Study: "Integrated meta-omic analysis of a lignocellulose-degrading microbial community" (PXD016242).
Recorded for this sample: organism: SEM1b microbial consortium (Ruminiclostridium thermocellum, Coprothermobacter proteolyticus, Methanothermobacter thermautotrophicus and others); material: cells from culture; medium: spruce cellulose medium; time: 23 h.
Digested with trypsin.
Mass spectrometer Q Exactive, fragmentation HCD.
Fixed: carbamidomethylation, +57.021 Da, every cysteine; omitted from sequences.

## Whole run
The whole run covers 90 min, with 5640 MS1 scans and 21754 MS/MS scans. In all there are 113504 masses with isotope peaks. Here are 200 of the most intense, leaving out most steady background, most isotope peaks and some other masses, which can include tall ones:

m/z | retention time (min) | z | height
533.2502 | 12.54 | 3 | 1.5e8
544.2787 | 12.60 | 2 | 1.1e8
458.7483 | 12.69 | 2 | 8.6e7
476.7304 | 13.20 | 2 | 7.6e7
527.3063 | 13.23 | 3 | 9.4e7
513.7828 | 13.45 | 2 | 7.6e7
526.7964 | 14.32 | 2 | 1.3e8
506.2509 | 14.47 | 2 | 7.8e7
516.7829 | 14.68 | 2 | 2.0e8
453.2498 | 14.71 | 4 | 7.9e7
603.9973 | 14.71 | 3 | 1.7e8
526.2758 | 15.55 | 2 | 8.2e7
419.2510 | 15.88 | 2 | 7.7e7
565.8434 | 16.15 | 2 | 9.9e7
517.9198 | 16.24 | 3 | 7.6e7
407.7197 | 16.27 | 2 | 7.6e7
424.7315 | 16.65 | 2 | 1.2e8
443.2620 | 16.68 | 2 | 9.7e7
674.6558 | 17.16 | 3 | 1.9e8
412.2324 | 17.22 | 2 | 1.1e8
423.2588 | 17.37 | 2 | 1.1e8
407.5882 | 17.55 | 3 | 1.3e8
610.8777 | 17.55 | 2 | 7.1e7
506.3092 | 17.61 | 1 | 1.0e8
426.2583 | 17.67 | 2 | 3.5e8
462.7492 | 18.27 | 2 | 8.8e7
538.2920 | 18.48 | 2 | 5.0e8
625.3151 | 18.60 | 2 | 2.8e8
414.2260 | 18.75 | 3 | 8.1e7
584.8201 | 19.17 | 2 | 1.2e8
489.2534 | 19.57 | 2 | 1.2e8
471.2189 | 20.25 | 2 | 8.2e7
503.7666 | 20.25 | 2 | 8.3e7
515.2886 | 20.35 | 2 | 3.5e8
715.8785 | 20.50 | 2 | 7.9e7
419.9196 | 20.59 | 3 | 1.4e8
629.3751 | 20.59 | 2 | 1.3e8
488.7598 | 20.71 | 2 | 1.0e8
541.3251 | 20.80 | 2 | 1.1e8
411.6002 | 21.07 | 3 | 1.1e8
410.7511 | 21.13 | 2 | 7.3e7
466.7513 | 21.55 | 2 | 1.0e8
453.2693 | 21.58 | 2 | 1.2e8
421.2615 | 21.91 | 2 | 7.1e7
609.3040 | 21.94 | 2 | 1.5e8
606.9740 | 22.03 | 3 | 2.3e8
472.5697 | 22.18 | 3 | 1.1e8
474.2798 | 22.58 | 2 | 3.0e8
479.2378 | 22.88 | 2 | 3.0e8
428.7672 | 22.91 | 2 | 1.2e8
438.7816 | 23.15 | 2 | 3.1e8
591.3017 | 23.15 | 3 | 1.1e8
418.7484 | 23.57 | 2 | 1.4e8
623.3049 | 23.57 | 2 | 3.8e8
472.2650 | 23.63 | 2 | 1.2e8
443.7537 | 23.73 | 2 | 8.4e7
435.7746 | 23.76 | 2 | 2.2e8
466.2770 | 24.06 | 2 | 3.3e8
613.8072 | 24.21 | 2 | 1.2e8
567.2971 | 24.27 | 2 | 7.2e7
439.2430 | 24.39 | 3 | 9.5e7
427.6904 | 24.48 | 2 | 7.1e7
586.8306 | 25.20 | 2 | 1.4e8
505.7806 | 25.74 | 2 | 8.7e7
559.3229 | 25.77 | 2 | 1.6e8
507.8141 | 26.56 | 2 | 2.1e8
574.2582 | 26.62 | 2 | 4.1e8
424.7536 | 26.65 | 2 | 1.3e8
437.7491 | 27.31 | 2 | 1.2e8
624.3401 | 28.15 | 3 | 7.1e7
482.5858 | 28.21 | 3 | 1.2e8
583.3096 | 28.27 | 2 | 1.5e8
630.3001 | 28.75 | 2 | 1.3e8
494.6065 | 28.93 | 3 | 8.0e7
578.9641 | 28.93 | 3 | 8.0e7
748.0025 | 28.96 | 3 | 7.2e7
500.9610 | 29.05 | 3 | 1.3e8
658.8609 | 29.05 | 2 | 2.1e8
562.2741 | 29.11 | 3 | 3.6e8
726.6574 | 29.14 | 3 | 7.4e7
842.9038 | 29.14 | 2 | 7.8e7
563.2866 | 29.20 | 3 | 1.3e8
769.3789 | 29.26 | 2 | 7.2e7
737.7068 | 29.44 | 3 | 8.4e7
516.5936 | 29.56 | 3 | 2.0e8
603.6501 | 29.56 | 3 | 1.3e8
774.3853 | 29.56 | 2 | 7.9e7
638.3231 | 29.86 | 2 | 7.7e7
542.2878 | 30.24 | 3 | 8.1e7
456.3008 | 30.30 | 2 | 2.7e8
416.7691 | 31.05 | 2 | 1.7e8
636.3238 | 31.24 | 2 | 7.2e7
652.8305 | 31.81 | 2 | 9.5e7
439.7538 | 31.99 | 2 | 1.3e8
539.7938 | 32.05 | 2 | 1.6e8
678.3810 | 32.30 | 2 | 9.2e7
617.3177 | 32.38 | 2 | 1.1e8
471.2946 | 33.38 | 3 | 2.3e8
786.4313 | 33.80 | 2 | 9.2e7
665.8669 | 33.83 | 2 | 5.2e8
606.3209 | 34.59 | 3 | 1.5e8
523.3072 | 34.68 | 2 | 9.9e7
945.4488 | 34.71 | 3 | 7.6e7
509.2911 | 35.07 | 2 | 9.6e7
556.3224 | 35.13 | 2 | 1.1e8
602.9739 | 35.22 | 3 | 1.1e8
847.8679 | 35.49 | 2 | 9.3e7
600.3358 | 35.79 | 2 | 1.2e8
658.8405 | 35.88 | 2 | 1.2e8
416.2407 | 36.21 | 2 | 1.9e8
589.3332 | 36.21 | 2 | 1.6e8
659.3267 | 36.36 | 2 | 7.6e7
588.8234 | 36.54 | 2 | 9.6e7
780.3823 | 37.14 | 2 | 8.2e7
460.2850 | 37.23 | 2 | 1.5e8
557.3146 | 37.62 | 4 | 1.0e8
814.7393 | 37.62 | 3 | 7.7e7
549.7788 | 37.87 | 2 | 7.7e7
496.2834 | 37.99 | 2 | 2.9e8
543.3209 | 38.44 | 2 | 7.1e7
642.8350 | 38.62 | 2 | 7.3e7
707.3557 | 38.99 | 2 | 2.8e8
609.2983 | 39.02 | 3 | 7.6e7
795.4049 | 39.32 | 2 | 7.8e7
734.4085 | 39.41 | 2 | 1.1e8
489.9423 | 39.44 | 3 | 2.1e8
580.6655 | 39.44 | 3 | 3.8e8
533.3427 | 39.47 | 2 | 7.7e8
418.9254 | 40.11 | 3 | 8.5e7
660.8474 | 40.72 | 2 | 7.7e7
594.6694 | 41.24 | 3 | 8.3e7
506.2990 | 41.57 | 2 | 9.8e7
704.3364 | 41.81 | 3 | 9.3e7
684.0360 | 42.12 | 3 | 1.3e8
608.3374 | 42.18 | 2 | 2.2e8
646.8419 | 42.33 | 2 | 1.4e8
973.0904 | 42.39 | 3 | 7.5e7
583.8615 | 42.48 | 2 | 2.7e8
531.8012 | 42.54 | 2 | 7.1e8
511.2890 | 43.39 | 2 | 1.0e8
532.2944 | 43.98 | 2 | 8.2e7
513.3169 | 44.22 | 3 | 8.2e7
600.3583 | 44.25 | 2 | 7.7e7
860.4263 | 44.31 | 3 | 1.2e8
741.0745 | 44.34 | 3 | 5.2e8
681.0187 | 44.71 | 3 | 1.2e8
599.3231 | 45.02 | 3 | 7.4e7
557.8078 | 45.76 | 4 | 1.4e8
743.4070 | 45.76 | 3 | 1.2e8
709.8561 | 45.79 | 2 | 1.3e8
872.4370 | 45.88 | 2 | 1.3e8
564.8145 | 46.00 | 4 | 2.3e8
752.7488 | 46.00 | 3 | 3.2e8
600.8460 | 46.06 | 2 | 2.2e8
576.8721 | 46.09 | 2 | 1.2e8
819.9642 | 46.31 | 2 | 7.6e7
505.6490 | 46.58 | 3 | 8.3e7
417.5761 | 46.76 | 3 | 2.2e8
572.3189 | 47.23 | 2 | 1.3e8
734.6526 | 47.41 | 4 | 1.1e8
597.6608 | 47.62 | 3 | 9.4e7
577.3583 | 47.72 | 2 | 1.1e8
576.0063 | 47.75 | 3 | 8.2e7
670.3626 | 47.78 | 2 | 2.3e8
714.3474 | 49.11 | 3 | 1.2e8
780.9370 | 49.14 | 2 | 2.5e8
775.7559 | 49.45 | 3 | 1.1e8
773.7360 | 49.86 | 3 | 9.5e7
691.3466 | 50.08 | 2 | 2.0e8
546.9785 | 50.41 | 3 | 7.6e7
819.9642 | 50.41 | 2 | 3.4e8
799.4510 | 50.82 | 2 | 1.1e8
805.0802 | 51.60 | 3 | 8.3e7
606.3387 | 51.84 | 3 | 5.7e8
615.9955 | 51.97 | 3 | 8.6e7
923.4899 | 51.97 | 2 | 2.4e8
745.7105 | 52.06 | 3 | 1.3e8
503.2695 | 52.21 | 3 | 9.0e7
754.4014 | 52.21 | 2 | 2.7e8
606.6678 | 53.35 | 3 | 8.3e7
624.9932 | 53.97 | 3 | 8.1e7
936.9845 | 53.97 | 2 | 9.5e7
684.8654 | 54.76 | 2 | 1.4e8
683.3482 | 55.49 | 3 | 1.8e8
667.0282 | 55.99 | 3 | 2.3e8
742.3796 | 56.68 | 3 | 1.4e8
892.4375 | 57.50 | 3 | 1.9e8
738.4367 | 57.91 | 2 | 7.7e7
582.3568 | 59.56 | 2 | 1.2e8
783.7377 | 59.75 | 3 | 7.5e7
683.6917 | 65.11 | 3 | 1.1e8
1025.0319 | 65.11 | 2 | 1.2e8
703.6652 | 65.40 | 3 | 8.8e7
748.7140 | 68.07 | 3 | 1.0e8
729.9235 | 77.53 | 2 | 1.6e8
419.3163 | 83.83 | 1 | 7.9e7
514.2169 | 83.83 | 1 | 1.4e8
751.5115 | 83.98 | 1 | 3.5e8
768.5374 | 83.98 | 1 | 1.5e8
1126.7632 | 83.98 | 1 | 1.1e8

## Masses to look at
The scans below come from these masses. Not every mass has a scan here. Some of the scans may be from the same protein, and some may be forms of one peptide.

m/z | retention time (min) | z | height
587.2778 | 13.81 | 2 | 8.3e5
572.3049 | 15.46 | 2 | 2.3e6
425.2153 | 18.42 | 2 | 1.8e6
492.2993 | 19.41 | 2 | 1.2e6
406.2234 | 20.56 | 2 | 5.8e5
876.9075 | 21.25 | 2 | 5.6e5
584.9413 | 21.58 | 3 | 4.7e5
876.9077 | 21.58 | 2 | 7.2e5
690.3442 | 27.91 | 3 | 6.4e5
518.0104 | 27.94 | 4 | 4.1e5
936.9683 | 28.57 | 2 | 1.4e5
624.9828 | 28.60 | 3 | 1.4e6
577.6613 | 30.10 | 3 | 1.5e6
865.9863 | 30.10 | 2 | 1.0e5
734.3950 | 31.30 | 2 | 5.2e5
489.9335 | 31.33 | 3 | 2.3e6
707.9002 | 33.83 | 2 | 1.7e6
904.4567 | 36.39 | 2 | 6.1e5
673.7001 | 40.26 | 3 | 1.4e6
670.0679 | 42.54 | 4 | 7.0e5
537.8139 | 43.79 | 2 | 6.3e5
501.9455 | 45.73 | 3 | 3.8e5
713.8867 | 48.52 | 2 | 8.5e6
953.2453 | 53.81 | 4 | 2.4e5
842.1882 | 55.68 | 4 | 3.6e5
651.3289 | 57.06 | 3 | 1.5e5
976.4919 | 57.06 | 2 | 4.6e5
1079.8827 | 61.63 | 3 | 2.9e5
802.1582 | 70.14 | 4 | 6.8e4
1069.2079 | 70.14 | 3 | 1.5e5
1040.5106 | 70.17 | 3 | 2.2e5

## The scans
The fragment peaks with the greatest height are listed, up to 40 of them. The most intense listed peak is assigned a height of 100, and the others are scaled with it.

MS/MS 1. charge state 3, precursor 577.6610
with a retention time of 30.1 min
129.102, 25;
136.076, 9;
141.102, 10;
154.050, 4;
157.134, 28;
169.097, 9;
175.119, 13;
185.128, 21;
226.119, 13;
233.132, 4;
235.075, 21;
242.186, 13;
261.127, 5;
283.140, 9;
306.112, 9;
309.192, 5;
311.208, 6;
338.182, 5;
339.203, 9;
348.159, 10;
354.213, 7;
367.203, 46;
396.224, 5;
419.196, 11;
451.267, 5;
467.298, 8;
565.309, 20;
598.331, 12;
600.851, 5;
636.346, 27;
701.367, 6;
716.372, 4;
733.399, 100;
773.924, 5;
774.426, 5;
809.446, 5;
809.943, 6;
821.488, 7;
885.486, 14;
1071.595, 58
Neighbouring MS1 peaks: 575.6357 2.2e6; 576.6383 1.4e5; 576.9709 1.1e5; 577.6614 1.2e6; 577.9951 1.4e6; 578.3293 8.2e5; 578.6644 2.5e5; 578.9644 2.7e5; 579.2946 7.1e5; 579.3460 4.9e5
Suggested sequence: IASM[+15.9949]LKPGAIPANIYR (99%)
Explained peaks:
- immonium Y, 136.076
- int PA-28, 141.102
- a2, 157.134
- int PA, 169.097
- y1, 175.119
- b2, 185.128
- int PGA, 226.119
- int M[+15.9949]L-28, 233.132
- int SM[+15.9949], 235.075
- int LK, 242.186
- int M[+15.9949]L, 261.127
- int PAN, 283.140
- int ASM[+15.9949], 306.112
- y2, 338.182
- int PGAI, 339.203
- int SM[+15.9949]L, 348.159
- int KPGA, 354.213
- y6^2, 367.203
- int IPAN, 396.224
- b4, 419.196
- y3, 451.267
- y4, 565.309
- y5, 636.346
- y6-17, 716.372
- y6, 733.399
- y14^2, 773.924
- y14^2 isotope, 774.426
- y15^2, 809.446
- y15^2 isotope, 809.943
- b9-64, 821.488
- b9, 885.486
- y10, 1071.595

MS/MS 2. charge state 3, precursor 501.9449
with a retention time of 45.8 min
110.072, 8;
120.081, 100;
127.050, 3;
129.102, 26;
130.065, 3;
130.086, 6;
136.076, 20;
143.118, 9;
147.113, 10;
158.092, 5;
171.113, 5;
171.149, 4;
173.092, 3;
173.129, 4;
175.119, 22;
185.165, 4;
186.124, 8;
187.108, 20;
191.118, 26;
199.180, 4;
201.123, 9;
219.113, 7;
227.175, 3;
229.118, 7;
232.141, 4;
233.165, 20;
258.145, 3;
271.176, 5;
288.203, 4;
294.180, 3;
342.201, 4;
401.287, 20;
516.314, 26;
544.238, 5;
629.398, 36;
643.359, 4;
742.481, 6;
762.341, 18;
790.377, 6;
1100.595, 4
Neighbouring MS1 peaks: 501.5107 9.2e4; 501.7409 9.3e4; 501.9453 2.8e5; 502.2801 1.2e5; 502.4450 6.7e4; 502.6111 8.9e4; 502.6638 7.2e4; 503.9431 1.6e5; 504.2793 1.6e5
Suggested sequence: AFGKDNEILDLLR (99%)
Explained peaks:
- immonium F, 120.081
- y1-17, 158.092
- y1, 175.119
- int GK, 186.124
- a2, 191.118
- int IL-28, 199.180
- int LD-28, 201.123
- b2, 219.113
- int IL, 227.175
- int LD, 229.118
- y2-17, 271.176
- y2, 288.203
- int ILD, 342.201
- y3, 401.287
- y4, 516.314
- y5, 629.398
- y11^2, 643.359
- y6, 742.481
- b7, 762.341
- y9, 1100.595

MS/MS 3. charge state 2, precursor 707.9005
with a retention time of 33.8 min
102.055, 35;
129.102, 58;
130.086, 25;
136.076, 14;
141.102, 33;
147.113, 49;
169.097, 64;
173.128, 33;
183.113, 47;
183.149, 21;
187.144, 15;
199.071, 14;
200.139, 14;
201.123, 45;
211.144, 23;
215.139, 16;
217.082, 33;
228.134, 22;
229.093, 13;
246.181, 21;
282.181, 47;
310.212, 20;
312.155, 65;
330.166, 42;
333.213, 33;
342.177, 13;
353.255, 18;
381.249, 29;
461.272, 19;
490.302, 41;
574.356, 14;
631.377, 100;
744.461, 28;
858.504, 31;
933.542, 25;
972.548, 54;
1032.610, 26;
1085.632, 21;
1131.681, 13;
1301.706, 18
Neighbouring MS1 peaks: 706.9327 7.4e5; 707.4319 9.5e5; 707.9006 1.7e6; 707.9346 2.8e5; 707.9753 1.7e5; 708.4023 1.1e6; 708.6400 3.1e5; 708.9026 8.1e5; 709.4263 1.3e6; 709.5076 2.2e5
Suggested sequence: ISELNNIGLQSVK (99%)
Explained peaks:
- immonium E, 102.055
- y1-18, 129.102
- y1-17, 130.086
- y1, 147.113
- a2, 173.128
- b2-18, 183.113
- int SE-18, 199.071
- int LN-28, 200.139
- b2, 201.123
- int SE, 217.082
- int LN, 228.134
- int NN, 229.093
- y2, 246.181
- b3-18, 312.155
- b3, 330.166
- y3, 333.213
- int LNN, 342.177
- y4, 461.272
- y5, 574.356
- y6, 631.377
- y7, 744.461
- y8, 858.504
- y9, 972.548
- y10, 1085.632
- y12, 1301.706

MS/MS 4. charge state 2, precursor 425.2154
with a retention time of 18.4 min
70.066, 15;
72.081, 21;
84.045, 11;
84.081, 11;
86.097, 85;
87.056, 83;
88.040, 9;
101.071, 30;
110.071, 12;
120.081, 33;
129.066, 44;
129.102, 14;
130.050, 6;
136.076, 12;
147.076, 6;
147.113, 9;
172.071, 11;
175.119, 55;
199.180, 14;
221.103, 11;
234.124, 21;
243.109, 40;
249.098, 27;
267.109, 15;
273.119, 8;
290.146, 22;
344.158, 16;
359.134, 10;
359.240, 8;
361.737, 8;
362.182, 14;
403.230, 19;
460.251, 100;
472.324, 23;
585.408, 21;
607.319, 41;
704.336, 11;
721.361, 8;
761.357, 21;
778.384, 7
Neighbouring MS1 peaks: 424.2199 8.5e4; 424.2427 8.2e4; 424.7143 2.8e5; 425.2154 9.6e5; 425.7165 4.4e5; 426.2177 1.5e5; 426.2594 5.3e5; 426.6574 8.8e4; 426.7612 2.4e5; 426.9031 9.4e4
Suggested sequence: AGNFGIDR (99%)
Explained peaks:
- immonium L/I, 86.097
- immonium N, 87.056
- immonium D, 88.040
- a2, 101.071
- immonium F, 120.081
- b2, 129.066
- int GN, 172.071
- y1, 175.119
- b3, 243.109
- y2-17, 273.119
- y2, 290.146
- y3, 403.230
- y4, 460.251
- y5, 607.319
- y6-17, 704.336
- y6, 721.361
- y7-17, 761.357
- y7, 778.384

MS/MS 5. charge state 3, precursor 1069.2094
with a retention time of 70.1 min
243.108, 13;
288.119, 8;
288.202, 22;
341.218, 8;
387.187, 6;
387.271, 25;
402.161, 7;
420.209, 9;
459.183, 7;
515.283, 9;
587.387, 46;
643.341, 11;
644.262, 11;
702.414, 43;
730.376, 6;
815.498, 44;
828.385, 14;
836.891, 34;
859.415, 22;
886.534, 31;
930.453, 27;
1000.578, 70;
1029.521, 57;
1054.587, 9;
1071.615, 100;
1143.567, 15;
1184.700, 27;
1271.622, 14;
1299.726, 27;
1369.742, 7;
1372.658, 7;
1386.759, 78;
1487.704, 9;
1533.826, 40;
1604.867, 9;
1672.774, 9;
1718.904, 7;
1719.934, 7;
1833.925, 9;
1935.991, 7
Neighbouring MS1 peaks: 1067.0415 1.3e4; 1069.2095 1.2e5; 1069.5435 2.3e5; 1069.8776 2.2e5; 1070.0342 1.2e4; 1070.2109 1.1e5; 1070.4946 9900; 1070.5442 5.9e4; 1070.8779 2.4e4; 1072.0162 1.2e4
Suggested sequence: KVSAEQSEAVNQTDNAFSDIANAIDSIVLR (99%)
Explained peaks:
- int NQ, 243.108
- int SAE, 288.119
- y2, 288.202
- int VSAE, 387.187
- y3, 387.271
- int TDNA, 402.161
- int NQTD, 459.183
- b5, 515.283
- y5, 587.387
- b6, 643.341
- y6, 702.414
- b7, 730.376
- y7, 815.498
- b16-17^2, 828.385
- b16^2, 836.891
- b8, 859.415
- y8, 886.534
- b9, 930.453
- y9, 1000.578
- b10, 1029.521
- y10-17, 1054.587
- y10, 1071.615
- b11, 1143.567
- y11, 1184.700
- b12, 1271.622
- y12, 1299.726
- y13-17, 1369.742
- b13, 1372.658
- y13, 1386.759
- b14, 1487.704
- y14, 1533.826
- y15, 1604.867
- b16, 1672.774
- y16, 1718.904
- y17, 1833.925

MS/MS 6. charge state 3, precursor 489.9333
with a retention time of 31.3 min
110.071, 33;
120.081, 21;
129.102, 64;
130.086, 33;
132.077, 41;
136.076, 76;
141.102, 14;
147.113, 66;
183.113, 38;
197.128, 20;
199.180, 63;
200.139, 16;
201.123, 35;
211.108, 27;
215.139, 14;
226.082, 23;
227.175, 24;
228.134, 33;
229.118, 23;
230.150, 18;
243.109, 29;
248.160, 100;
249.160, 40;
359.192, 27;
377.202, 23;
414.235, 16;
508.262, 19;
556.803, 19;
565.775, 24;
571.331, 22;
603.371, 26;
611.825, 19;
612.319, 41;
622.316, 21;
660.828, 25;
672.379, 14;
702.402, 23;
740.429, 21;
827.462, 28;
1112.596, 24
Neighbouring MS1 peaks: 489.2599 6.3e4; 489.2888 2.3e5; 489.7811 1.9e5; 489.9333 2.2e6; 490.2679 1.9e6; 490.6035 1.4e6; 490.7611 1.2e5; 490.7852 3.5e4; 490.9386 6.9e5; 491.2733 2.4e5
Suggested sequence: INQGDLSHLIETK (99%)
Explained peaks:
- immonium H, 110.071
- y1-18, 129.102
- y1-17, 130.086
- y1, 147.113
- int LS-18, 183.113
- int LI-28, 199.180
- a2, 200.139
- int LS, 201.123
- b2-17, 211.108
- int LI, 227.175
- b2, 228.134
- int DL, 229.118
- y2-18, 230.150
- int NQ, 243.109
- y2, 248.160
- y3-18, 359.192
- y3, 377.202
- y7^2, 414.235
- y10^2, 556.803
- y5, 603.371
- y11-18^2, 611.825
- y11-17^2, 612.319
- y6, 740.429
- y7, 827.462
- y10, 1112.596

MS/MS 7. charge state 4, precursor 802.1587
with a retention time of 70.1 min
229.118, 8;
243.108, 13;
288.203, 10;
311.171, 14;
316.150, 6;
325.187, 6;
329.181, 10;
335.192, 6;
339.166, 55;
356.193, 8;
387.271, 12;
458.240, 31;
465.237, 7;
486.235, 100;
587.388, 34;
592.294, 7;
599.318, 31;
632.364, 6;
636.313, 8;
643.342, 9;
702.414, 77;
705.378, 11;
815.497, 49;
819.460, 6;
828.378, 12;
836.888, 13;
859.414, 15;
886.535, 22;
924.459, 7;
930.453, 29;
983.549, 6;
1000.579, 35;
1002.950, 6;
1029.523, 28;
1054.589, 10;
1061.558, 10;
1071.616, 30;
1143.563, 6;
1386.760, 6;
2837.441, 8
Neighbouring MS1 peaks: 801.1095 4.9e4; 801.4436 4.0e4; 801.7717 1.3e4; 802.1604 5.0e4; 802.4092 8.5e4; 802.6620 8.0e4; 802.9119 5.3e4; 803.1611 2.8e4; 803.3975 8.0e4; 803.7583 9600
Same neutral mass as scan 5, at another charge and at about the same time. Shared peaks include scan 5's y3, y5, y6, y7, y8, y9, y10 and y13.
Suggested sequence: KVSAEQSEAVNQTDNAFSDIANAIDSIVLR (99%)
Explained peaks:
- int DI, 229.118
- int NQ, 243.108
- y2, 288.203
- int SDI, 316.150
- y3, 387.271
- y5, 587.388
- b12^2, 636.313
- b6, 643.342
- y6, 702.414
- y7, 815.497
- b16-17^2, 828.378
- b16^2, 836.888
- b8, 859.414
- y8, 886.535
- b9, 930.453
- y9-17, 983.549
- y9, 1000.579
- b19-17^2, 1002.950
- b10, 1029.523
- y10-17, 1054.589
- y10, 1071.616
- b11, 1143.563
- y13, 1386.760

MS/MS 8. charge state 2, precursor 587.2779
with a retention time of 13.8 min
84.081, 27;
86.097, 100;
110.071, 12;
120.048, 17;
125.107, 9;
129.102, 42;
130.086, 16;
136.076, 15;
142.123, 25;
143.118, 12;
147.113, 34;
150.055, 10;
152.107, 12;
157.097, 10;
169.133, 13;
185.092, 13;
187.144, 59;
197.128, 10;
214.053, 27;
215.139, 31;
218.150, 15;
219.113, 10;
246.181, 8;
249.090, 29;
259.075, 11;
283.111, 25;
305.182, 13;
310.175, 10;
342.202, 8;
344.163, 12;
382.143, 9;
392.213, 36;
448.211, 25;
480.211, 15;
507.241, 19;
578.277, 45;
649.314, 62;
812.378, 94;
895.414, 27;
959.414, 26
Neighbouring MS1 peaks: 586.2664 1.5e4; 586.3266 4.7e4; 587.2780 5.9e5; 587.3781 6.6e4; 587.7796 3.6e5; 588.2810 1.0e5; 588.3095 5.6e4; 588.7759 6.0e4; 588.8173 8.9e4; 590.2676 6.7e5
Suggested sequence: LTM[+15.9949]YAADSSAK (99%)
Explained peaks:
- immonium K-17, 84.081
- immonium L/I, 86.097
- y1-18, 129.102
- y1-17, 130.086
- immonium Y, 136.076
- y1, 147.113
- a2, 187.144
- b2-18, 197.128
- b2, 215.139
- y2, 218.150
- int TM[+15.9949], 249.090
- y3, 305.182
- b3-18, 344.163
- int M[+15.9949]YA, 382.143
- y4, 392.213
- y9-64^2, 448.211
- y9^2, 480.211
- y5, 507.241
- y6, 578.277
- y7, 649.314
- y8, 812.378
- y9-64, 895.414
- y9, 959.414

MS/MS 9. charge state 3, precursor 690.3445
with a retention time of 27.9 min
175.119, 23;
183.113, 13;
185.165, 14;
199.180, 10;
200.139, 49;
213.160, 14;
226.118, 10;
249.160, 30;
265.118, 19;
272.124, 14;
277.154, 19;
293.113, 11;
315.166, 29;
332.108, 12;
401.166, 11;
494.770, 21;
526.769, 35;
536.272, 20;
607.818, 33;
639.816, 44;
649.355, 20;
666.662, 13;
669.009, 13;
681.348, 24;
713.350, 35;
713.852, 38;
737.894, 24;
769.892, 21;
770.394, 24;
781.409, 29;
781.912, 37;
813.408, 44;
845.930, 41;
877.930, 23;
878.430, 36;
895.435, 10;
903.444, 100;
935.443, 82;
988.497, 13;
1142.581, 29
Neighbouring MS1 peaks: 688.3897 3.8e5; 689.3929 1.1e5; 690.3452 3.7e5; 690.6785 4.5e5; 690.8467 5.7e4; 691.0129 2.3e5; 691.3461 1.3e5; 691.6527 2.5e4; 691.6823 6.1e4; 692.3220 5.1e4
Suggested sequence: AKDESLFPEIRPM[+15.9949]NSYR (99%)
Explained peaks:
- y1, 175.119
- b2-17, 183.113
- b2, 200.139
- b3, 315.166
- int DES, 332.108
- y8-64^2, 494.770
- y8^2, 526.769
- y10-64^2, 607.818
- y10^2, 639.816
- y16^3, 666.662
- parent-64^3, 669.009
- y11-64^2, 681.348
- y11^2, 713.350
- y11^2 isotope, 713.852
- y12-64^2, 737.894
- y12^2, 769.892
- y12^2 isotope, 770.394
- y13-64^2, 781.409
- y13-64^2 isotope, 781.912
- y13^2, 813.408
- y14-64^2, 845.930
- y14^2, 877.930
- y14^2 isotope, 878.430
- y15-64^2, 903.444
- y15^2, 935.443

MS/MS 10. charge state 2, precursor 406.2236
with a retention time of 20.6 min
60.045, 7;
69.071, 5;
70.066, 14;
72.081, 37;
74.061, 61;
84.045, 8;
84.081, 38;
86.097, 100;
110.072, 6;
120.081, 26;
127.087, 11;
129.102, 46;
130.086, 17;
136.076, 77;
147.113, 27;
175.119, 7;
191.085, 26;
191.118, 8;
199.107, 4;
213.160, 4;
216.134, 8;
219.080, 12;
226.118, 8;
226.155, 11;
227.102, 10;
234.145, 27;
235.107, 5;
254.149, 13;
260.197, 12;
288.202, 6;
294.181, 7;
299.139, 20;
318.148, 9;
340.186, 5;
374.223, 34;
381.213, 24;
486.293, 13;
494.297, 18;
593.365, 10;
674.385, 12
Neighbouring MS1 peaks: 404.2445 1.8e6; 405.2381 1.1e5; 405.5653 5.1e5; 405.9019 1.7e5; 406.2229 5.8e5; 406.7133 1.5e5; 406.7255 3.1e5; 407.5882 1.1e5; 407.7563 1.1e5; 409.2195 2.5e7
Suggested sequence: M[+15.9949]AVIFSK (99%)
Explained peaks:
- immonium S, 60.045
- immonium V, 72.081
- immonium K-17, 84.081
- immonium L/I, 86.097
- immonium F, 120.081
- y1-18, 129.102
- y1-17, 130.086
- y1, 147.113
- a2, 191.085
- int VI, 213.160
- y2-18, 216.134
- b2, 219.080
- y2, 234.145
- int FS, 235.107
- b3-64, 254.149
- b3, 318.148
- parent-64^2, 374.223
- y3, 381.213
- y4, 494.297
- y5, 593.365

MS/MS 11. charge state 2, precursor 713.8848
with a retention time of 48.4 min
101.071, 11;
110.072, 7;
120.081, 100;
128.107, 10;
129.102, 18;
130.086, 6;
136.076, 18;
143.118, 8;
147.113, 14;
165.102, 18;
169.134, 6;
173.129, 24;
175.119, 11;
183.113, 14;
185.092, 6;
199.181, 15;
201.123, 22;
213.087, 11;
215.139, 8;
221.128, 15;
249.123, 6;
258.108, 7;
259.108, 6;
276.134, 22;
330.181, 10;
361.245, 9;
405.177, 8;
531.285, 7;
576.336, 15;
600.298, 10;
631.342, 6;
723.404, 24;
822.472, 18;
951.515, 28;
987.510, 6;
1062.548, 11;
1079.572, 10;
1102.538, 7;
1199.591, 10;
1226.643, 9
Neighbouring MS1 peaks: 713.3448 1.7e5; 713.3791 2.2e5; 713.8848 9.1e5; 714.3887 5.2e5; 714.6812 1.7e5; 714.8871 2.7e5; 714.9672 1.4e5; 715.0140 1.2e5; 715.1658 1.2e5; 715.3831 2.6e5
Suggested sequence: VTFQEVFSQTLK (99%)
Explained peaks:
- immonium Q, 101.071
- immonium F, 120.081
- y1-18, 129.102
- y1-17, 130.086
- y1, 147.113
- a2, 173.129
- b2-18, 183.113
- b2, 201.123
- int TL, 215.139
- int TF-28, 221.128
- int TF, 249.123
- int QE, 258.108
- int FQ, 276.134
- b3-18, 330.181
- y3, 361.245
- int FQE, 405.177
- y9-18^2, 531.285
- y5, 576.336
- y6, 723.404
- y7, 822.472
- y8, 951.515
- y9-17, 1062.548
- y9, 1079.572
- y10, 1226.643

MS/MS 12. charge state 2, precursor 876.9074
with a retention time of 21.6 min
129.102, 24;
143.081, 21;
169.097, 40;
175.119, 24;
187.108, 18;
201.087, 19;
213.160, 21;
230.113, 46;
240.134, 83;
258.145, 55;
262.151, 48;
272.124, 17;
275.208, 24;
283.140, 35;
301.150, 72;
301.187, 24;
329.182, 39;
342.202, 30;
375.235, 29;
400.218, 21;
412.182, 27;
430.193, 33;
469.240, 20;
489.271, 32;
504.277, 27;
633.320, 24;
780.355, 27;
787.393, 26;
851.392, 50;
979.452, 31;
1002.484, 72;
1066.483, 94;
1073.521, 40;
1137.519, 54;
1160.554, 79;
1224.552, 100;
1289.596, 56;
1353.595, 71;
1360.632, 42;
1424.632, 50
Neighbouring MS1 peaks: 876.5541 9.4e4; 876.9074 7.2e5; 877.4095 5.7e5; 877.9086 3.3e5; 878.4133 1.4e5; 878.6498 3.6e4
Suggested sequence: VSAAAESASQAM[+15.9949]EEISR (99%)
Explained peaks:
- int AA, 143.081
- b2-18, 169.097
- y1, 175.119
- b2, 187.108
- int AE, 201.087
- int SAA, 230.113
- b3-18, 240.134
- b3, 258.145
- y2, 262.151
- int AAE, 272.124
- int SAAA, 301.150
- a4, 301.187
- b4, 329.182
- y3, 375.235
- b5, 400.218
- y4, 504.277
- y5, 633.320
- y6, 780.355
- y7-64, 787.393
- y7, 851.392
- y8, 979.452
- y9-64, 1002.484
- y9, 1066.483
- y10-64, 1073.521
- y10, 1137.519
- y11-64, 1160.554
- y11, 1224.552
- y12-64, 1289.596
- y12, 1353.595
- y13-64, 1360.632
- y13, 1424.632

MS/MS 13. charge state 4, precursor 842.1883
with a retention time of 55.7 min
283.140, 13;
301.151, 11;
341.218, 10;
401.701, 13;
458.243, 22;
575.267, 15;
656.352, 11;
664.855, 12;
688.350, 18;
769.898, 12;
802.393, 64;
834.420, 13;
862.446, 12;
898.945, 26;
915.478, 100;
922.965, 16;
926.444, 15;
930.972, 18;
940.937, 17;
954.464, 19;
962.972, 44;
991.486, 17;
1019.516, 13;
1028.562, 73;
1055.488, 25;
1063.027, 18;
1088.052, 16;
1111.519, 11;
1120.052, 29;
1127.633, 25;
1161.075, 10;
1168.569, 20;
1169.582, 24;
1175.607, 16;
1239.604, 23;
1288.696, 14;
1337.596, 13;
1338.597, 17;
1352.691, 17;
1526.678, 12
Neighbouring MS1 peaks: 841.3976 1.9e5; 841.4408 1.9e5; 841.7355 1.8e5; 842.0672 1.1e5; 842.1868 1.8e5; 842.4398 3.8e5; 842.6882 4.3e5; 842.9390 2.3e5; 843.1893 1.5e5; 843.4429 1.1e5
Suggested sequence: KSTEEINLLVNSIQEESVLAIESM[+15.9949]EIM[+15.9949]RK (99%)
Explained peaks:
- int VNS-18, 283.140
- int VNS, 301.151
- int INL, 341.218
- b7^2, 401.701
- b8^2, 458.243
- b5, 575.267
- b12^2, 664.855
- b6, 688.350
- y13^2, 769.898
- b7, 802.393
- y14^2, 834.420
- y7-64, 862.446
- y15^2, 898.945
- b8, 915.478
- y7, 926.444
- y16-64^2, 930.972
- y16-17^2, 954.464
- y16^2, 962.972
- y8-64, 991.486
- y17^2, 1019.516
- b9, 1028.562
- y8, 1055.488
- y18^2, 1063.027
- y19-64^2, 1088.052
- y19^2, 1120.052
- b10, 1127.633
- y20-17^2, 1161.075
- y9, 1168.569
- y20^2, 1169.582
- y10-64, 1175.607
- y10, 1239.604
- y11-64, 1288.696
- y11, 1352.691

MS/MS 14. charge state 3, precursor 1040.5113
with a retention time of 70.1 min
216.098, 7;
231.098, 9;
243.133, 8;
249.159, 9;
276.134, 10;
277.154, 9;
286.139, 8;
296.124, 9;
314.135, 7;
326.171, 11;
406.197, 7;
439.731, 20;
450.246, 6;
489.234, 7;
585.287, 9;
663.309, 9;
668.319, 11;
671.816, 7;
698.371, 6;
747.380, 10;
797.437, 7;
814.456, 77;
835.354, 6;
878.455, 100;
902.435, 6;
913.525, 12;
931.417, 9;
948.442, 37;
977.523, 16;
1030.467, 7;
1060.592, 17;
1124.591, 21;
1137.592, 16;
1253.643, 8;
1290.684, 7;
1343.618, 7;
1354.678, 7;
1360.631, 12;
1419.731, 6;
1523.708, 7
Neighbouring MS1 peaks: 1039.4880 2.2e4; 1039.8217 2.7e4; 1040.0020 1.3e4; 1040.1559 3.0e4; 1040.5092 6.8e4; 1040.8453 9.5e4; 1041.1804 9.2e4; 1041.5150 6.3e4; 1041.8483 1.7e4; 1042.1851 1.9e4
Suggested sequence: DAVGSYQNLPDTVYLETEFVPIAM[+15.9949]FQR (90%)
Explained peaks:
- int ET, 231.098
- int LE, 243.133
- int YL-28, 249.159
- int FQ, 276.134
- int YL, 277.154
- b3, 286.139
- int PDT-18, 296.124
- int PDT, 314.135
- int LPD, 326.171
- int YLE, 406.197
- y7^2, 439.731
- y3, 450.246
- y5, 668.319
- y7-64, 814.456
- b8, 835.354
- y7, 878.455
- y8-64, 913.525
- b9-17, 931.417
- b9, 948.442
- y8, 977.523
- y9-64, 1060.592
- y9, 1124.591
- y10, 1253.643
- y11-64, 1290.684
- b13-17, 1343.618
- y11, 1354.678
- b13, 1360.631
- y12-64, 1419.731
- b14, 1523.708

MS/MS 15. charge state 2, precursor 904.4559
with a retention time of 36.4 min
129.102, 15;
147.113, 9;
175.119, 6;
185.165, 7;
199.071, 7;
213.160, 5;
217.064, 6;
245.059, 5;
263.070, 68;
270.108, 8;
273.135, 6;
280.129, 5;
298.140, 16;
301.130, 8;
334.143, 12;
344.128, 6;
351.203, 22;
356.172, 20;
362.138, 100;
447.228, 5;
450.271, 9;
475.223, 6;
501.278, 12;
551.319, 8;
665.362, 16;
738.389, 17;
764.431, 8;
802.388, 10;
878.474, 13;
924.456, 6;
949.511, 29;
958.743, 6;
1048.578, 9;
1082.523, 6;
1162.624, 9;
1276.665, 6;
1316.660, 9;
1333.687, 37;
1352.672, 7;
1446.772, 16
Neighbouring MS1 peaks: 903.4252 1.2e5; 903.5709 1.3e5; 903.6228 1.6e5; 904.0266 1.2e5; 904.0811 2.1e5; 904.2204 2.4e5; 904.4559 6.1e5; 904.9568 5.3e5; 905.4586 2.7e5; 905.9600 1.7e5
Suggested sequence: M[+15.9949]DVIGNNVANVNTVGFK (99%)
Explained peaks:
- y1-18, 129.102
- y1, 147.113
- int VI-28, 185.165
- b2-64, 199.071
- int VI, 213.160
- b2-18, 245.059
- b2, 263.070
- b3-64, 298.140
- a3, 334.143
- b3-18, 344.128
- y3, 351.203
- b3, 362.138
- a4, 447.228
- y4, 450.271
- b4, 475.223
- y5, 551.319
- y6, 665.362
- y7, 764.431
- y8, 878.474
- y9, 949.511
- y10, 1048.578
- y11, 1162.624
- y12, 1276.665
- y13-17, 1316.660
- y13, 1333.687
- y14, 1446.772

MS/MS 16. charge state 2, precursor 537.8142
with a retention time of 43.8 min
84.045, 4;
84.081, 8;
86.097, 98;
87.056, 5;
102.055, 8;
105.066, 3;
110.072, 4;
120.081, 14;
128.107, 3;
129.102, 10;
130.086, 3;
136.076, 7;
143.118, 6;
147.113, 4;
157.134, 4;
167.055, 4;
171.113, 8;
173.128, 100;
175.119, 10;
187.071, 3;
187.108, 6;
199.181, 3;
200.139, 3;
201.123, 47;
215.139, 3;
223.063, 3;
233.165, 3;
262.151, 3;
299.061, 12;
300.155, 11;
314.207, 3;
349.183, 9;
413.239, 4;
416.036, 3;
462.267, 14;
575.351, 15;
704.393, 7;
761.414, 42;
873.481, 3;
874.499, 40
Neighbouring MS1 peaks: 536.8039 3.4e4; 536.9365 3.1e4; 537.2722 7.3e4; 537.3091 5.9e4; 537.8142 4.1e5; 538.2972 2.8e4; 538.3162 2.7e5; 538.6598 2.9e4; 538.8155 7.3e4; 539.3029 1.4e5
Suggested sequence: SILGEIISSR (99%)
Explained peaks:
- immonium E-18, 84.045
- immonium L/I, 86.097
- immonium E, 102.055
- int LG-28, 143.118
- int LG, 171.113
- a2, 173.128
- y1, 175.119
- int GE, 187.071
- b2, 201.123
- y2, 262.151
- int LGE, 300.155
- b3, 314.207
- y3, 349.183
- int ILGE, 413.239
- y4, 462.267
- y5, 575.351
- y6, 704.393
- y7, 761.414
- y8, 874.499

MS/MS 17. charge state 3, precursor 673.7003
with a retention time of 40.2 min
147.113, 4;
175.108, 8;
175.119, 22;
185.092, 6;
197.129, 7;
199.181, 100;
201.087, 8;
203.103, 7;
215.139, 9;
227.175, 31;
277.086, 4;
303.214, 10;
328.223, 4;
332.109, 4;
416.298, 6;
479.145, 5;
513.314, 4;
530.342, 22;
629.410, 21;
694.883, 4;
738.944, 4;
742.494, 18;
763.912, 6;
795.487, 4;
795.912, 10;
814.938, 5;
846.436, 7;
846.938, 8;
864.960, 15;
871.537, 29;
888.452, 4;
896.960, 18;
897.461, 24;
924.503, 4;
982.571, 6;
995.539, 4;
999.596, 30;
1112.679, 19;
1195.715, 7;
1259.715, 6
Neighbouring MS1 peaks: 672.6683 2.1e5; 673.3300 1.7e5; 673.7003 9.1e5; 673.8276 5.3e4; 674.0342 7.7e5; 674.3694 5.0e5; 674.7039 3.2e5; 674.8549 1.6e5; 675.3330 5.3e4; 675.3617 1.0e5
Suggested sequence: IITTSDEM[+15.9949]LQELVNLKR (95%)
Explained peaks:
- int TT-28, 175.108
- y1, 175.119
- int TT-18, 185.092
- int IT-18, 197.129
- a2, 199.181
- int TT, 203.103
- int IT, 215.139
- b2, 227.175
- int EM[+15.9949], 277.086
- y2, 303.214
- b3, 328.223
- int SDE, 332.109
- y3, 416.298
- int SDEM[+15.9949], 479.145
- y4-17, 513.314
- y4, 530.342
- y5, 629.410
- y11^2, 694.883
- y6, 742.494
- y13-64^2, 763.912
- y13^2, 795.912
- y14^2, 846.436
- y14^2 isotope, 846.938
- y15-64^2, 864.960
- y7, 871.537
- y15-17^2, 888.452
- y15^2, 896.960
- y15^2 isotope, 897.461
- y8-17, 982.571
- y8, 999.596
- y9, 1112.679
- y10-64, 1195.715
- y10, 1259.715

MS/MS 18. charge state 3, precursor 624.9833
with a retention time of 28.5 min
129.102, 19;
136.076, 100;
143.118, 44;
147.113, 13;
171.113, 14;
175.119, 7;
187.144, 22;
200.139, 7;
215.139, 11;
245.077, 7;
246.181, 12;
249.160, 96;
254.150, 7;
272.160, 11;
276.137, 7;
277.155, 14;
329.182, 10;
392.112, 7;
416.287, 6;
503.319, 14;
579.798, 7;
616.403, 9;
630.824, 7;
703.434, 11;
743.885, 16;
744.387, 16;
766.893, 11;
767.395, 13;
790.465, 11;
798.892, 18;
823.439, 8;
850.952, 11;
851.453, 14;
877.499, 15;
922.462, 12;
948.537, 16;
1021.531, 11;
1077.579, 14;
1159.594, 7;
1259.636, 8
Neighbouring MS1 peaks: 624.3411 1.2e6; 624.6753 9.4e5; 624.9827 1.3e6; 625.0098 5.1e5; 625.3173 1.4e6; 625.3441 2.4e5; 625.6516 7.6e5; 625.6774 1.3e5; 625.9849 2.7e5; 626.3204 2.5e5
Suggested sequence: YIDEM[+15.9949]KEASSSLSGLVK (99%)
Explained peaks:
- y1-18, 129.102
- immonium Y, 136.076
- y1, 147.113
- int DE, 245.077
- y2, 246.181
- a2, 249.160
- int M[+15.9949]K, 276.137
- b2, 277.155
- int KEA, 329.182
- int DEM[+15.9949], 392.112
- y4, 416.287
- y5, 503.319
- y6, 616.403
- y7, 703.434
- y15-64^2, 766.893
- y15-64^2 isotope, 767.395
- y8, 790.465
- y15^2, 798.892
- y9, 877.499
- y10, 948.537
- y11, 1077.579
Further peaks fit a co-eluting peptide: GITINITHVEYETPKR, charge 3, m/z 624.34; its peaks: b2 171.113, y1 175.119, b3 272.160, y7 922.462, y8 1021.531, y10 1259.636

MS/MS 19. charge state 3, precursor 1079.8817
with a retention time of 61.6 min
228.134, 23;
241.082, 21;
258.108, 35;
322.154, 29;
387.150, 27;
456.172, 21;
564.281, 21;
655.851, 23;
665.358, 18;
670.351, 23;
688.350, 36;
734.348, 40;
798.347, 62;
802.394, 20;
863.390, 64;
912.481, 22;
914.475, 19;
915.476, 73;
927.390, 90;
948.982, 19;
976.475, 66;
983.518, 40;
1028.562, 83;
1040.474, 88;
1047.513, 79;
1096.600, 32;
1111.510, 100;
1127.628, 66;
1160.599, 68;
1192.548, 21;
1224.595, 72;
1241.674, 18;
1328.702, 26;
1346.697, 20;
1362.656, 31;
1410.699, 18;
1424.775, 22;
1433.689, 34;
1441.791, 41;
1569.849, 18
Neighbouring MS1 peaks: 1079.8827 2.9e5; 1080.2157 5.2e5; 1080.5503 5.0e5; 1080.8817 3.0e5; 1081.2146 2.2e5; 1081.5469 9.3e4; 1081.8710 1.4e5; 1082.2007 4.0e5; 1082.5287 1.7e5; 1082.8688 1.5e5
Compared with scan 13, the neutral mass is about 128.10 Da lighter. Shared peaks include scan 13's b6, b7, b8, b9 and b10. Moved by the same mass: that scan's y7 to 798.347 (y6 here), y8 to 927.390 (y7 here), y9 to 1040.474 (y8 here), y10 to 1111.510 (y9 here), y11 to 1224.595 (y10 here).
Suggested sequence: KSTEEINLLVNSIQEESVLAIESM[+15.9949]EIM[+15.9949]R (99%)
Explained peaks:
- int IN, 228.134
- int QE, 258.108
- y2, 322.154
- int QEE, 387.150
- y4, 564.281
- b12-18^2, 655.851
- b6, 688.350
- y6-64, 734.348
- y6, 798.347
- b7, 802.394
- y7-64, 863.390
- b16^2, 914.475
- b8, 915.476
- y7, 927.390
- b17-18^2, 948.982
- y8-64, 976.475
- b9, 1028.562
- y8, 1040.474
- y9-64, 1047.513
- y9, 1111.510
- b10, 1127.628
- y10-64, 1160.599
- y10, 1224.595
- b11, 1241.674
- b12, 1328.702
- y12-64, 1346.697
- y12, 1410.699
- b13, 1441.791
- b14, 1569.849

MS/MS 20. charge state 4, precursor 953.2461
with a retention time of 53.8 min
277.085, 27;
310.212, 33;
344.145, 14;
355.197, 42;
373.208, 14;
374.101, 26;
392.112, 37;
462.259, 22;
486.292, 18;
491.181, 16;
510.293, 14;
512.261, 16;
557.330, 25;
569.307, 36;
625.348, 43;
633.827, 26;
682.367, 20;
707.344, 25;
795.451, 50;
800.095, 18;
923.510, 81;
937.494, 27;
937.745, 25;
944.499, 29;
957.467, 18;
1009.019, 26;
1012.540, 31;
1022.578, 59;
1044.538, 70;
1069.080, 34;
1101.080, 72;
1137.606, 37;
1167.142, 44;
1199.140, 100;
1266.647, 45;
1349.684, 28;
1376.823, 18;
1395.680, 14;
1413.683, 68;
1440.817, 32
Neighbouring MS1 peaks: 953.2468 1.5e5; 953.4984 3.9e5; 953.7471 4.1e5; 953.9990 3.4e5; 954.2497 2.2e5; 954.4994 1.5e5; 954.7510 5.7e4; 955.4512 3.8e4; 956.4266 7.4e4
Suggested sequence: FLGHGIGLQVDEM[+15.9949]PVIAEGFNEPLKEGM[+15.9949]VLALEPK (99%)
Explained peaks:
- int EM[+15.9949], 277.085
- int PVI, 310.212
- int VDE, 344.145
- y3-18, 355.197
- y3, 373.208
- int DEM[+15.9949]-18, 374.101
- int DEM[+15.9949], 392.112
- b9^2, 462.259
- y4, 486.292
- int VDEM[+15.9949], 491.181
- int PVIAE, 510.293
- b5, 512.261
- y5, 557.330
- b11^2, 569.307
- b6, 625.348
- b12^2, 633.827
- b7, 682.367
- b13^2, 707.344
- b8, 795.451
- b9, 923.510
- y17^2, 944.499
- y18^2, 1009.019
- y19-64^2, 1012.540
- b10, 1022.578
- y19^2, 1044.538
- y20-64^2, 1069.080
- y20^2, 1101.080
- b11, 1137.606
- y22-64^2, 1167.142
- y22^2, 1199.140
- b12, 1266.647
- b13-64, 1349.684
- y13-64, 1376.823
- b13-18, 1395.680
- b13, 1413.683
- y13, 1440.817

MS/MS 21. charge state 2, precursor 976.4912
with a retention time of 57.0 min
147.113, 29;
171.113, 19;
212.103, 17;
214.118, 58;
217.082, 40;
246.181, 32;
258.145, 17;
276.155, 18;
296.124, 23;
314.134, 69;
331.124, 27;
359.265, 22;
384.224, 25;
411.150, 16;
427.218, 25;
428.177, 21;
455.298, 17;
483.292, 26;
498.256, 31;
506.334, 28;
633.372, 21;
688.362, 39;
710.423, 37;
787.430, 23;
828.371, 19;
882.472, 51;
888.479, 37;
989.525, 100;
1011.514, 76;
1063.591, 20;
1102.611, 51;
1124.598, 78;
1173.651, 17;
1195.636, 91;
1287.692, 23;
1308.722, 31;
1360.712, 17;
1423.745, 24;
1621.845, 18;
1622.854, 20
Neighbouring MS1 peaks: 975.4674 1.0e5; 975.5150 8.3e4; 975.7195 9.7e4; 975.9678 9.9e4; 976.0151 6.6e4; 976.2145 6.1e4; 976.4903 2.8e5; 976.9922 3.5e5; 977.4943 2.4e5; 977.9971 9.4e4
Suggested sequence: TDNPTDLAIEGDGFFIVK (99%)
Explained peaks:
- y1, 147.113
- int NP, 212.103
- b2, 217.082
- y2, 246.181
- int PTD-18, 296.124
- int PTD, 314.134
- b3, 331.124
- y3, 359.265
- b4-17, 411.150
- int PTDL, 427.218
- b4, 428.177
- int PTDLA, 498.256
- y4, 506.334
- y6, 710.423
- b8, 828.371
- y8, 882.472
- y9, 1011.514
- y10, 1124.598
- y11, 1195.636
- y12, 1308.722
- y13, 1423.745
- y15, 1621.845
- y15 isotope, 1622.854

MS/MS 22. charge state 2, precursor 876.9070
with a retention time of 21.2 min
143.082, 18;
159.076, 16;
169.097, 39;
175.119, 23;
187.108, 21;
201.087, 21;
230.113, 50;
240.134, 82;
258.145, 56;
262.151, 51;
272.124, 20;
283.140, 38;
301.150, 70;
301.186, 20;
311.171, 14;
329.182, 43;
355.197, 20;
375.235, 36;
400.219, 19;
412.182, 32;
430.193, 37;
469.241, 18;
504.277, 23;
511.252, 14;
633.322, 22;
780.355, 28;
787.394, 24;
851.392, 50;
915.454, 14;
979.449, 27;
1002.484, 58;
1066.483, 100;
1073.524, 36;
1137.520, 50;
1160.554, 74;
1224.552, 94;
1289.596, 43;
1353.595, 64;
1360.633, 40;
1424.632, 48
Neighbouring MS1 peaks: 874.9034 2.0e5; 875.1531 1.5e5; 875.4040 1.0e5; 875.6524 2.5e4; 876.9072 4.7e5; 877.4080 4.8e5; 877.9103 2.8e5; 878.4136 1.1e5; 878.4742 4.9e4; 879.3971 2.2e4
The same precursor as scan 12 and at about the same time. The peaks in common include that scan's y6, y7, y8, y9, y10, y11, y12 and y13.
Suggested sequence: VSAAAESASQAM[+15.9949]EEISR (99%)
Explained peaks:
- int AA, 143.082
- int SA, 159.076
- b2-18, 169.097
- y1, 175.119
- b2, 187.108
- int AE, 201.087
- int SAA, 230.113
- b3-18, 240.134
- b3, 258.145
- y2, 262.151
- int AAE, 272.124
- int SAAA, 301.150
- a4, 301.186
- b4-18, 311.171
- b4, 329.182
- y3, 375.235
- b5, 400.219
- y4, 504.277
- b6-18, 511.252
- y5, 633.322
- y6, 780.355
- y7-64, 787.394
- y7, 851.392
- y8-64, 915.454
- y8, 979.449
- y9-64, 1002.484
- y9, 1066.483
- y10-64, 1073.524
- y10, 1137.520
- y11-64, 1160.554
- y11, 1224.552
- y12-64, 1289.596
- y12, 1353.595
- y13-64, 1360.633
- y13, 1424.632

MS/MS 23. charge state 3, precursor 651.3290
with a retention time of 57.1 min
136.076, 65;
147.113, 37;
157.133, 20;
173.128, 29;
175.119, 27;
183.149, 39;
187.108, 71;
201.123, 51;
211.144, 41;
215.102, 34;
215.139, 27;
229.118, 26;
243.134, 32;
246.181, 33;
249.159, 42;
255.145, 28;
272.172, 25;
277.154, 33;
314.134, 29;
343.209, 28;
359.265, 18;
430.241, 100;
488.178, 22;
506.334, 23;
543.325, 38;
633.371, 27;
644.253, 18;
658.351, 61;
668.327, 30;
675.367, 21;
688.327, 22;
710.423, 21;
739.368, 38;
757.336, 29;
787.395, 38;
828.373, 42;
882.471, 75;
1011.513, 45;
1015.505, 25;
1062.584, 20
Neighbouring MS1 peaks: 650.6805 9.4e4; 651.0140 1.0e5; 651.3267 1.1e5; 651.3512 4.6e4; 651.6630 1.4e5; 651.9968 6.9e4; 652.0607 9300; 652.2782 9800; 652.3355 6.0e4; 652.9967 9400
Same neutral mass as scan 21, in a different charge state and at about the same time. Recurring here: scan 21's b8, y1, y2, y3, y4, y6, y8 and y9.
Suggested sequence: TDNPTDLAIEGDGFFIVK (99%)
Explained peaks:
- y1, 147.113
- y2, 246.181
- int PTD, 314.134
- y3, 359.265
- y4, 506.334
- b6, 644.253
- y6, 710.423
- b7, 757.336
- b8, 828.373
- y8, 882.471
- y9, 1011.513

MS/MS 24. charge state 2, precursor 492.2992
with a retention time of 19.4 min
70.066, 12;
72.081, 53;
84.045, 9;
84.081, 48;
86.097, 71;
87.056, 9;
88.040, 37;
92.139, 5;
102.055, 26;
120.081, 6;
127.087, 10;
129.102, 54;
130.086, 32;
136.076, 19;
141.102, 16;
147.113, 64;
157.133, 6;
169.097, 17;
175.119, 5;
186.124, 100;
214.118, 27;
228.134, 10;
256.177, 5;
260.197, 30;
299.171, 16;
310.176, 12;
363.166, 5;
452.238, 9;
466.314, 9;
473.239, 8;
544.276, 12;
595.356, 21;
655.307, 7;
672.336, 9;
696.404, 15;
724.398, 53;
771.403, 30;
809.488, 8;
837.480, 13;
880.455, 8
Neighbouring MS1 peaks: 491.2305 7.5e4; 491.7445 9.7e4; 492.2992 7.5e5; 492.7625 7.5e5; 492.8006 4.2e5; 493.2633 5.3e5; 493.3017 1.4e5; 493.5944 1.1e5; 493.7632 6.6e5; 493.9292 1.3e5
Suggested sequence: RVPLEELK (99%)
Explained peaks:
- immonium P, 70.066
- immonium V, 72.081
- immonium E-18, 84.045
- immonium K-17, 84.081
- immonium L/I, 86.097
- immonium E, 102.055
- y1-18, 129.102
- y1-17, 130.086
- y1, 147.113
- b2, 256.177
- y2, 260.197
- b4, 466.314
- b5, 595.356
- a6, 696.404
- b6, 724.398
- a7, 809.488
- b7, 837.480

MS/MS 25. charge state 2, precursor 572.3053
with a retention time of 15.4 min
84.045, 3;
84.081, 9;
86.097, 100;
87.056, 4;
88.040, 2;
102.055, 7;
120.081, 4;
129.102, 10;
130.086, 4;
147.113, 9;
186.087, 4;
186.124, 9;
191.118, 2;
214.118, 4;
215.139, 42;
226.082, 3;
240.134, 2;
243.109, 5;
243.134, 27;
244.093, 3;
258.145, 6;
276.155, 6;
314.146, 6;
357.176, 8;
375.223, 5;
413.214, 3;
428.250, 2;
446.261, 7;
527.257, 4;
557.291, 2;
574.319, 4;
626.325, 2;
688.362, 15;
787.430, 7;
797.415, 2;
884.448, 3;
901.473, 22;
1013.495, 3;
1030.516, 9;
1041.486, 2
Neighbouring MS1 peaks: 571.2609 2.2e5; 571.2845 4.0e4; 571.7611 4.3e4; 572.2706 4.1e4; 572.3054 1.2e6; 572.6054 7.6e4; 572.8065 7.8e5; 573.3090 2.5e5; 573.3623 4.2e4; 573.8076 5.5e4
Suggested sequence: IENVNQAVEK (99%)
Explained peaks:
- immonium E-18, 84.045
- immonium K-17, 84.081
- immonium L/I, 86.097
- immonium N, 87.056
- immonium E, 102.055
- y1-18, 129.102
- y1-17, 130.086
- y1, 147.113
- int NV-28, 186.124
- int NV, 214.118
- a2, 215.139
- int EN-18, 226.082
- int NQ, 243.109
- b2, 243.134
- int EN, 244.093
- y2-18, 258.145
- y2, 276.155
- int NQA, 314.146
- b3, 357.176
- y3, 375.223
- int VNQA, 413.214
- y4-18, 428.250
- y4, 446.261
- y5-17, 557.291
- y5, 574.319
- y6, 688.362
- y7, 787.430
- y8-17, 884.448
- y8, 901.473
- y9-17, 1013.495
- y9, 1030.516

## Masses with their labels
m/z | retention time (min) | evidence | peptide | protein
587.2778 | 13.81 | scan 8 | LTM[+15.9949]YAADSSAK | Flagellar hook protein FlgE (A3DCN3)
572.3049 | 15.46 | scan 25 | IENVNQAVEK | Methyl-accepting chemotaxis sensory transducer (A3DIT3)
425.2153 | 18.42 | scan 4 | AGNFGIDR | Flagellar hook protein FlgE (A3DCN3)
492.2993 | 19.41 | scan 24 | RVPLEELK | Peptidase M24 (A3DCU8)
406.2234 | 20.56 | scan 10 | M[+15.9949]AVIFSK | Peptidase M24 (A3DCU8)
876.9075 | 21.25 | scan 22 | VSAAAESASQAM[+15.9949]EEISR | Methyl-accepting chemotaxis sensory transducer (A3DIT3)
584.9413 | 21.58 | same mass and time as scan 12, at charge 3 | VSAAAESASQAM[+15.9949]EEISR | Methyl-accepting chemotaxis sensory transducer (A3DIT3)
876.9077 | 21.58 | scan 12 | VSAAAESASQAM[+15.9949]EEISR | Methyl-accepting chemotaxis sensory transducer (A3DIT3)
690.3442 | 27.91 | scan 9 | AKDESLFPEIRPM[+15.9949]NSYR | Peptidase M24 (A3DCU8)
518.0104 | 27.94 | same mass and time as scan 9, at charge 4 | AKDESLFPEIRPM[+15.9949]NSYR | Peptidase M24 (A3DCU8)
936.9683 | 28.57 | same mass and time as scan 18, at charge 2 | YIDEM[+15.9949]KEASSSLSGLVK | Methyl-accepting chemotaxis sensory transducer (A3DIT3)
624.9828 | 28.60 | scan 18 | YIDEM[+15.9949]KEASSSLSGLVK | Methyl-accepting chemotaxis sensory transducer (A3DIT3)
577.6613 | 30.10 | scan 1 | IASM[+15.9949]LKPGAIPANIYR | Peptidase M24 (A3DCU8)
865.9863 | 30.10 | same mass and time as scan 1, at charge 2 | IASM[+15.9949]LKPGAIPANIYR | Peptidase M24 (A3DCU8)
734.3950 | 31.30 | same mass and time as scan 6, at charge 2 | INQGDLSHLIETK | Methyl-accepting chemotaxis sensory transducer (A3DIT3)
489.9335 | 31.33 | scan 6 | INQGDLSHLIETK | Methyl-accepting chemotaxis sensory transducer (A3DIT3)
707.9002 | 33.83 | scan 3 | ISELNNIGLQSVK | Methyl-accepting chemotaxis sensory transducer (A3DIT3)
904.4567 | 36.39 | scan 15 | M[+15.9949]DVIGNNVANVNTVGFK | Flagellar hook protein FlgE (A3DCN3)
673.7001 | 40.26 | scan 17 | IITTSDEM[+15.9949]LQELVNLKR | Flagellar hook protein FlgE (A3DCN3)
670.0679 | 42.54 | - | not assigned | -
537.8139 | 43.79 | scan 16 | SILGEIISSR | Csm6 6H domain-containing protein (O27148)
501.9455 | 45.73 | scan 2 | AFGKDNEILDLLR | Csm6 6H domain-containing protein (O27148)
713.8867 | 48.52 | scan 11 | VTFQEVFSQTLK | Flagellar hook protein FlgE (A3DCN3)
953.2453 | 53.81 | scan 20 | FLGHGIGLQVDEM[+15.9949]PVIAEGFNEPLKEGM[+15.9949]VLALEPK | Peptidase M24 (A3DCU8)
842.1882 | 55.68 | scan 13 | KSTEEINLLVNSIQEESVLAIESM[+15.9949]EIM[+15.9949]RK | Methyl-accepting chemotaxis sensory transducer (A3DIT3)
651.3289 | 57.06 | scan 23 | TDNPTDLAIEGDGFFIVK | Flagellar hook protein FlgE (A3DCN3)
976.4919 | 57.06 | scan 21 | TDNPTDLAIEGDGFFIVK | Flagellar hook protein FlgE (A3DCN3)
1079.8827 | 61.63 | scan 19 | KSTEEINLLVNSIQEESVLAIESM[+15.9949]EIM[+15.9949]R | Methyl-accepting chemotaxis sensory transducer (A3DIT3)
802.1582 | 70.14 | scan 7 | KVSAEQSEAVNQTDNAFSDIANAIDSIVLR | Methyl-accepting chemotaxis sensory transducer (A3DIT3)
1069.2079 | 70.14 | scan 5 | KVSAEQSEAVNQTDNAFSDIANAIDSIVLR | Methyl-accepting chemotaxis sensory transducer (A3DIT3)
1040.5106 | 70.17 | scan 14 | DAVGSYQNLPDTVYLETEFVPIAM[+15.9949]FQR | Peptidase M24 (A3DCU8)

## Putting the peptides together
- Scans 1, 9, 10, 14, 20 and 24: 6 peptides of Peptidase M24 (Cthe_0541, A3DCU8, Acetivibrio thermocellus). These scans cover residues 4-11, 30-36, 70-113, 288-303 and 327-361 of its 397 residues.
- Scans 2 and 16: 2 peptides of Csm6 6H domain-containing protein (MTH_1076, O27148, Methanothermobacter thermautotrophicus). These scans cover residues 232-241 and 339-351 of its 400 residues.
- Scans 3, 5, 6, 7, 12, 13, 18, 19, 22 and 25: 8 peptides of Methyl-accepting chemotaxis sensory transducer (Cthe_2663, A3DIT3, Acetivibrio thermocellus). These scans cover residues 76-88, 128-144, 191-203, 284-351 and 390-406 of its 418 residues.
- Scans 4, 8, 11, 15, 17, 21 and 23: 6 peptides of Flagellar hook protein FlgE (Cthe_0474, A3DCN3, Acetivibrio thermocellus). These scans cover residues 19-35, 39-50, 90-107, 119-126, 302-312 and 424-440 of its 440 residues.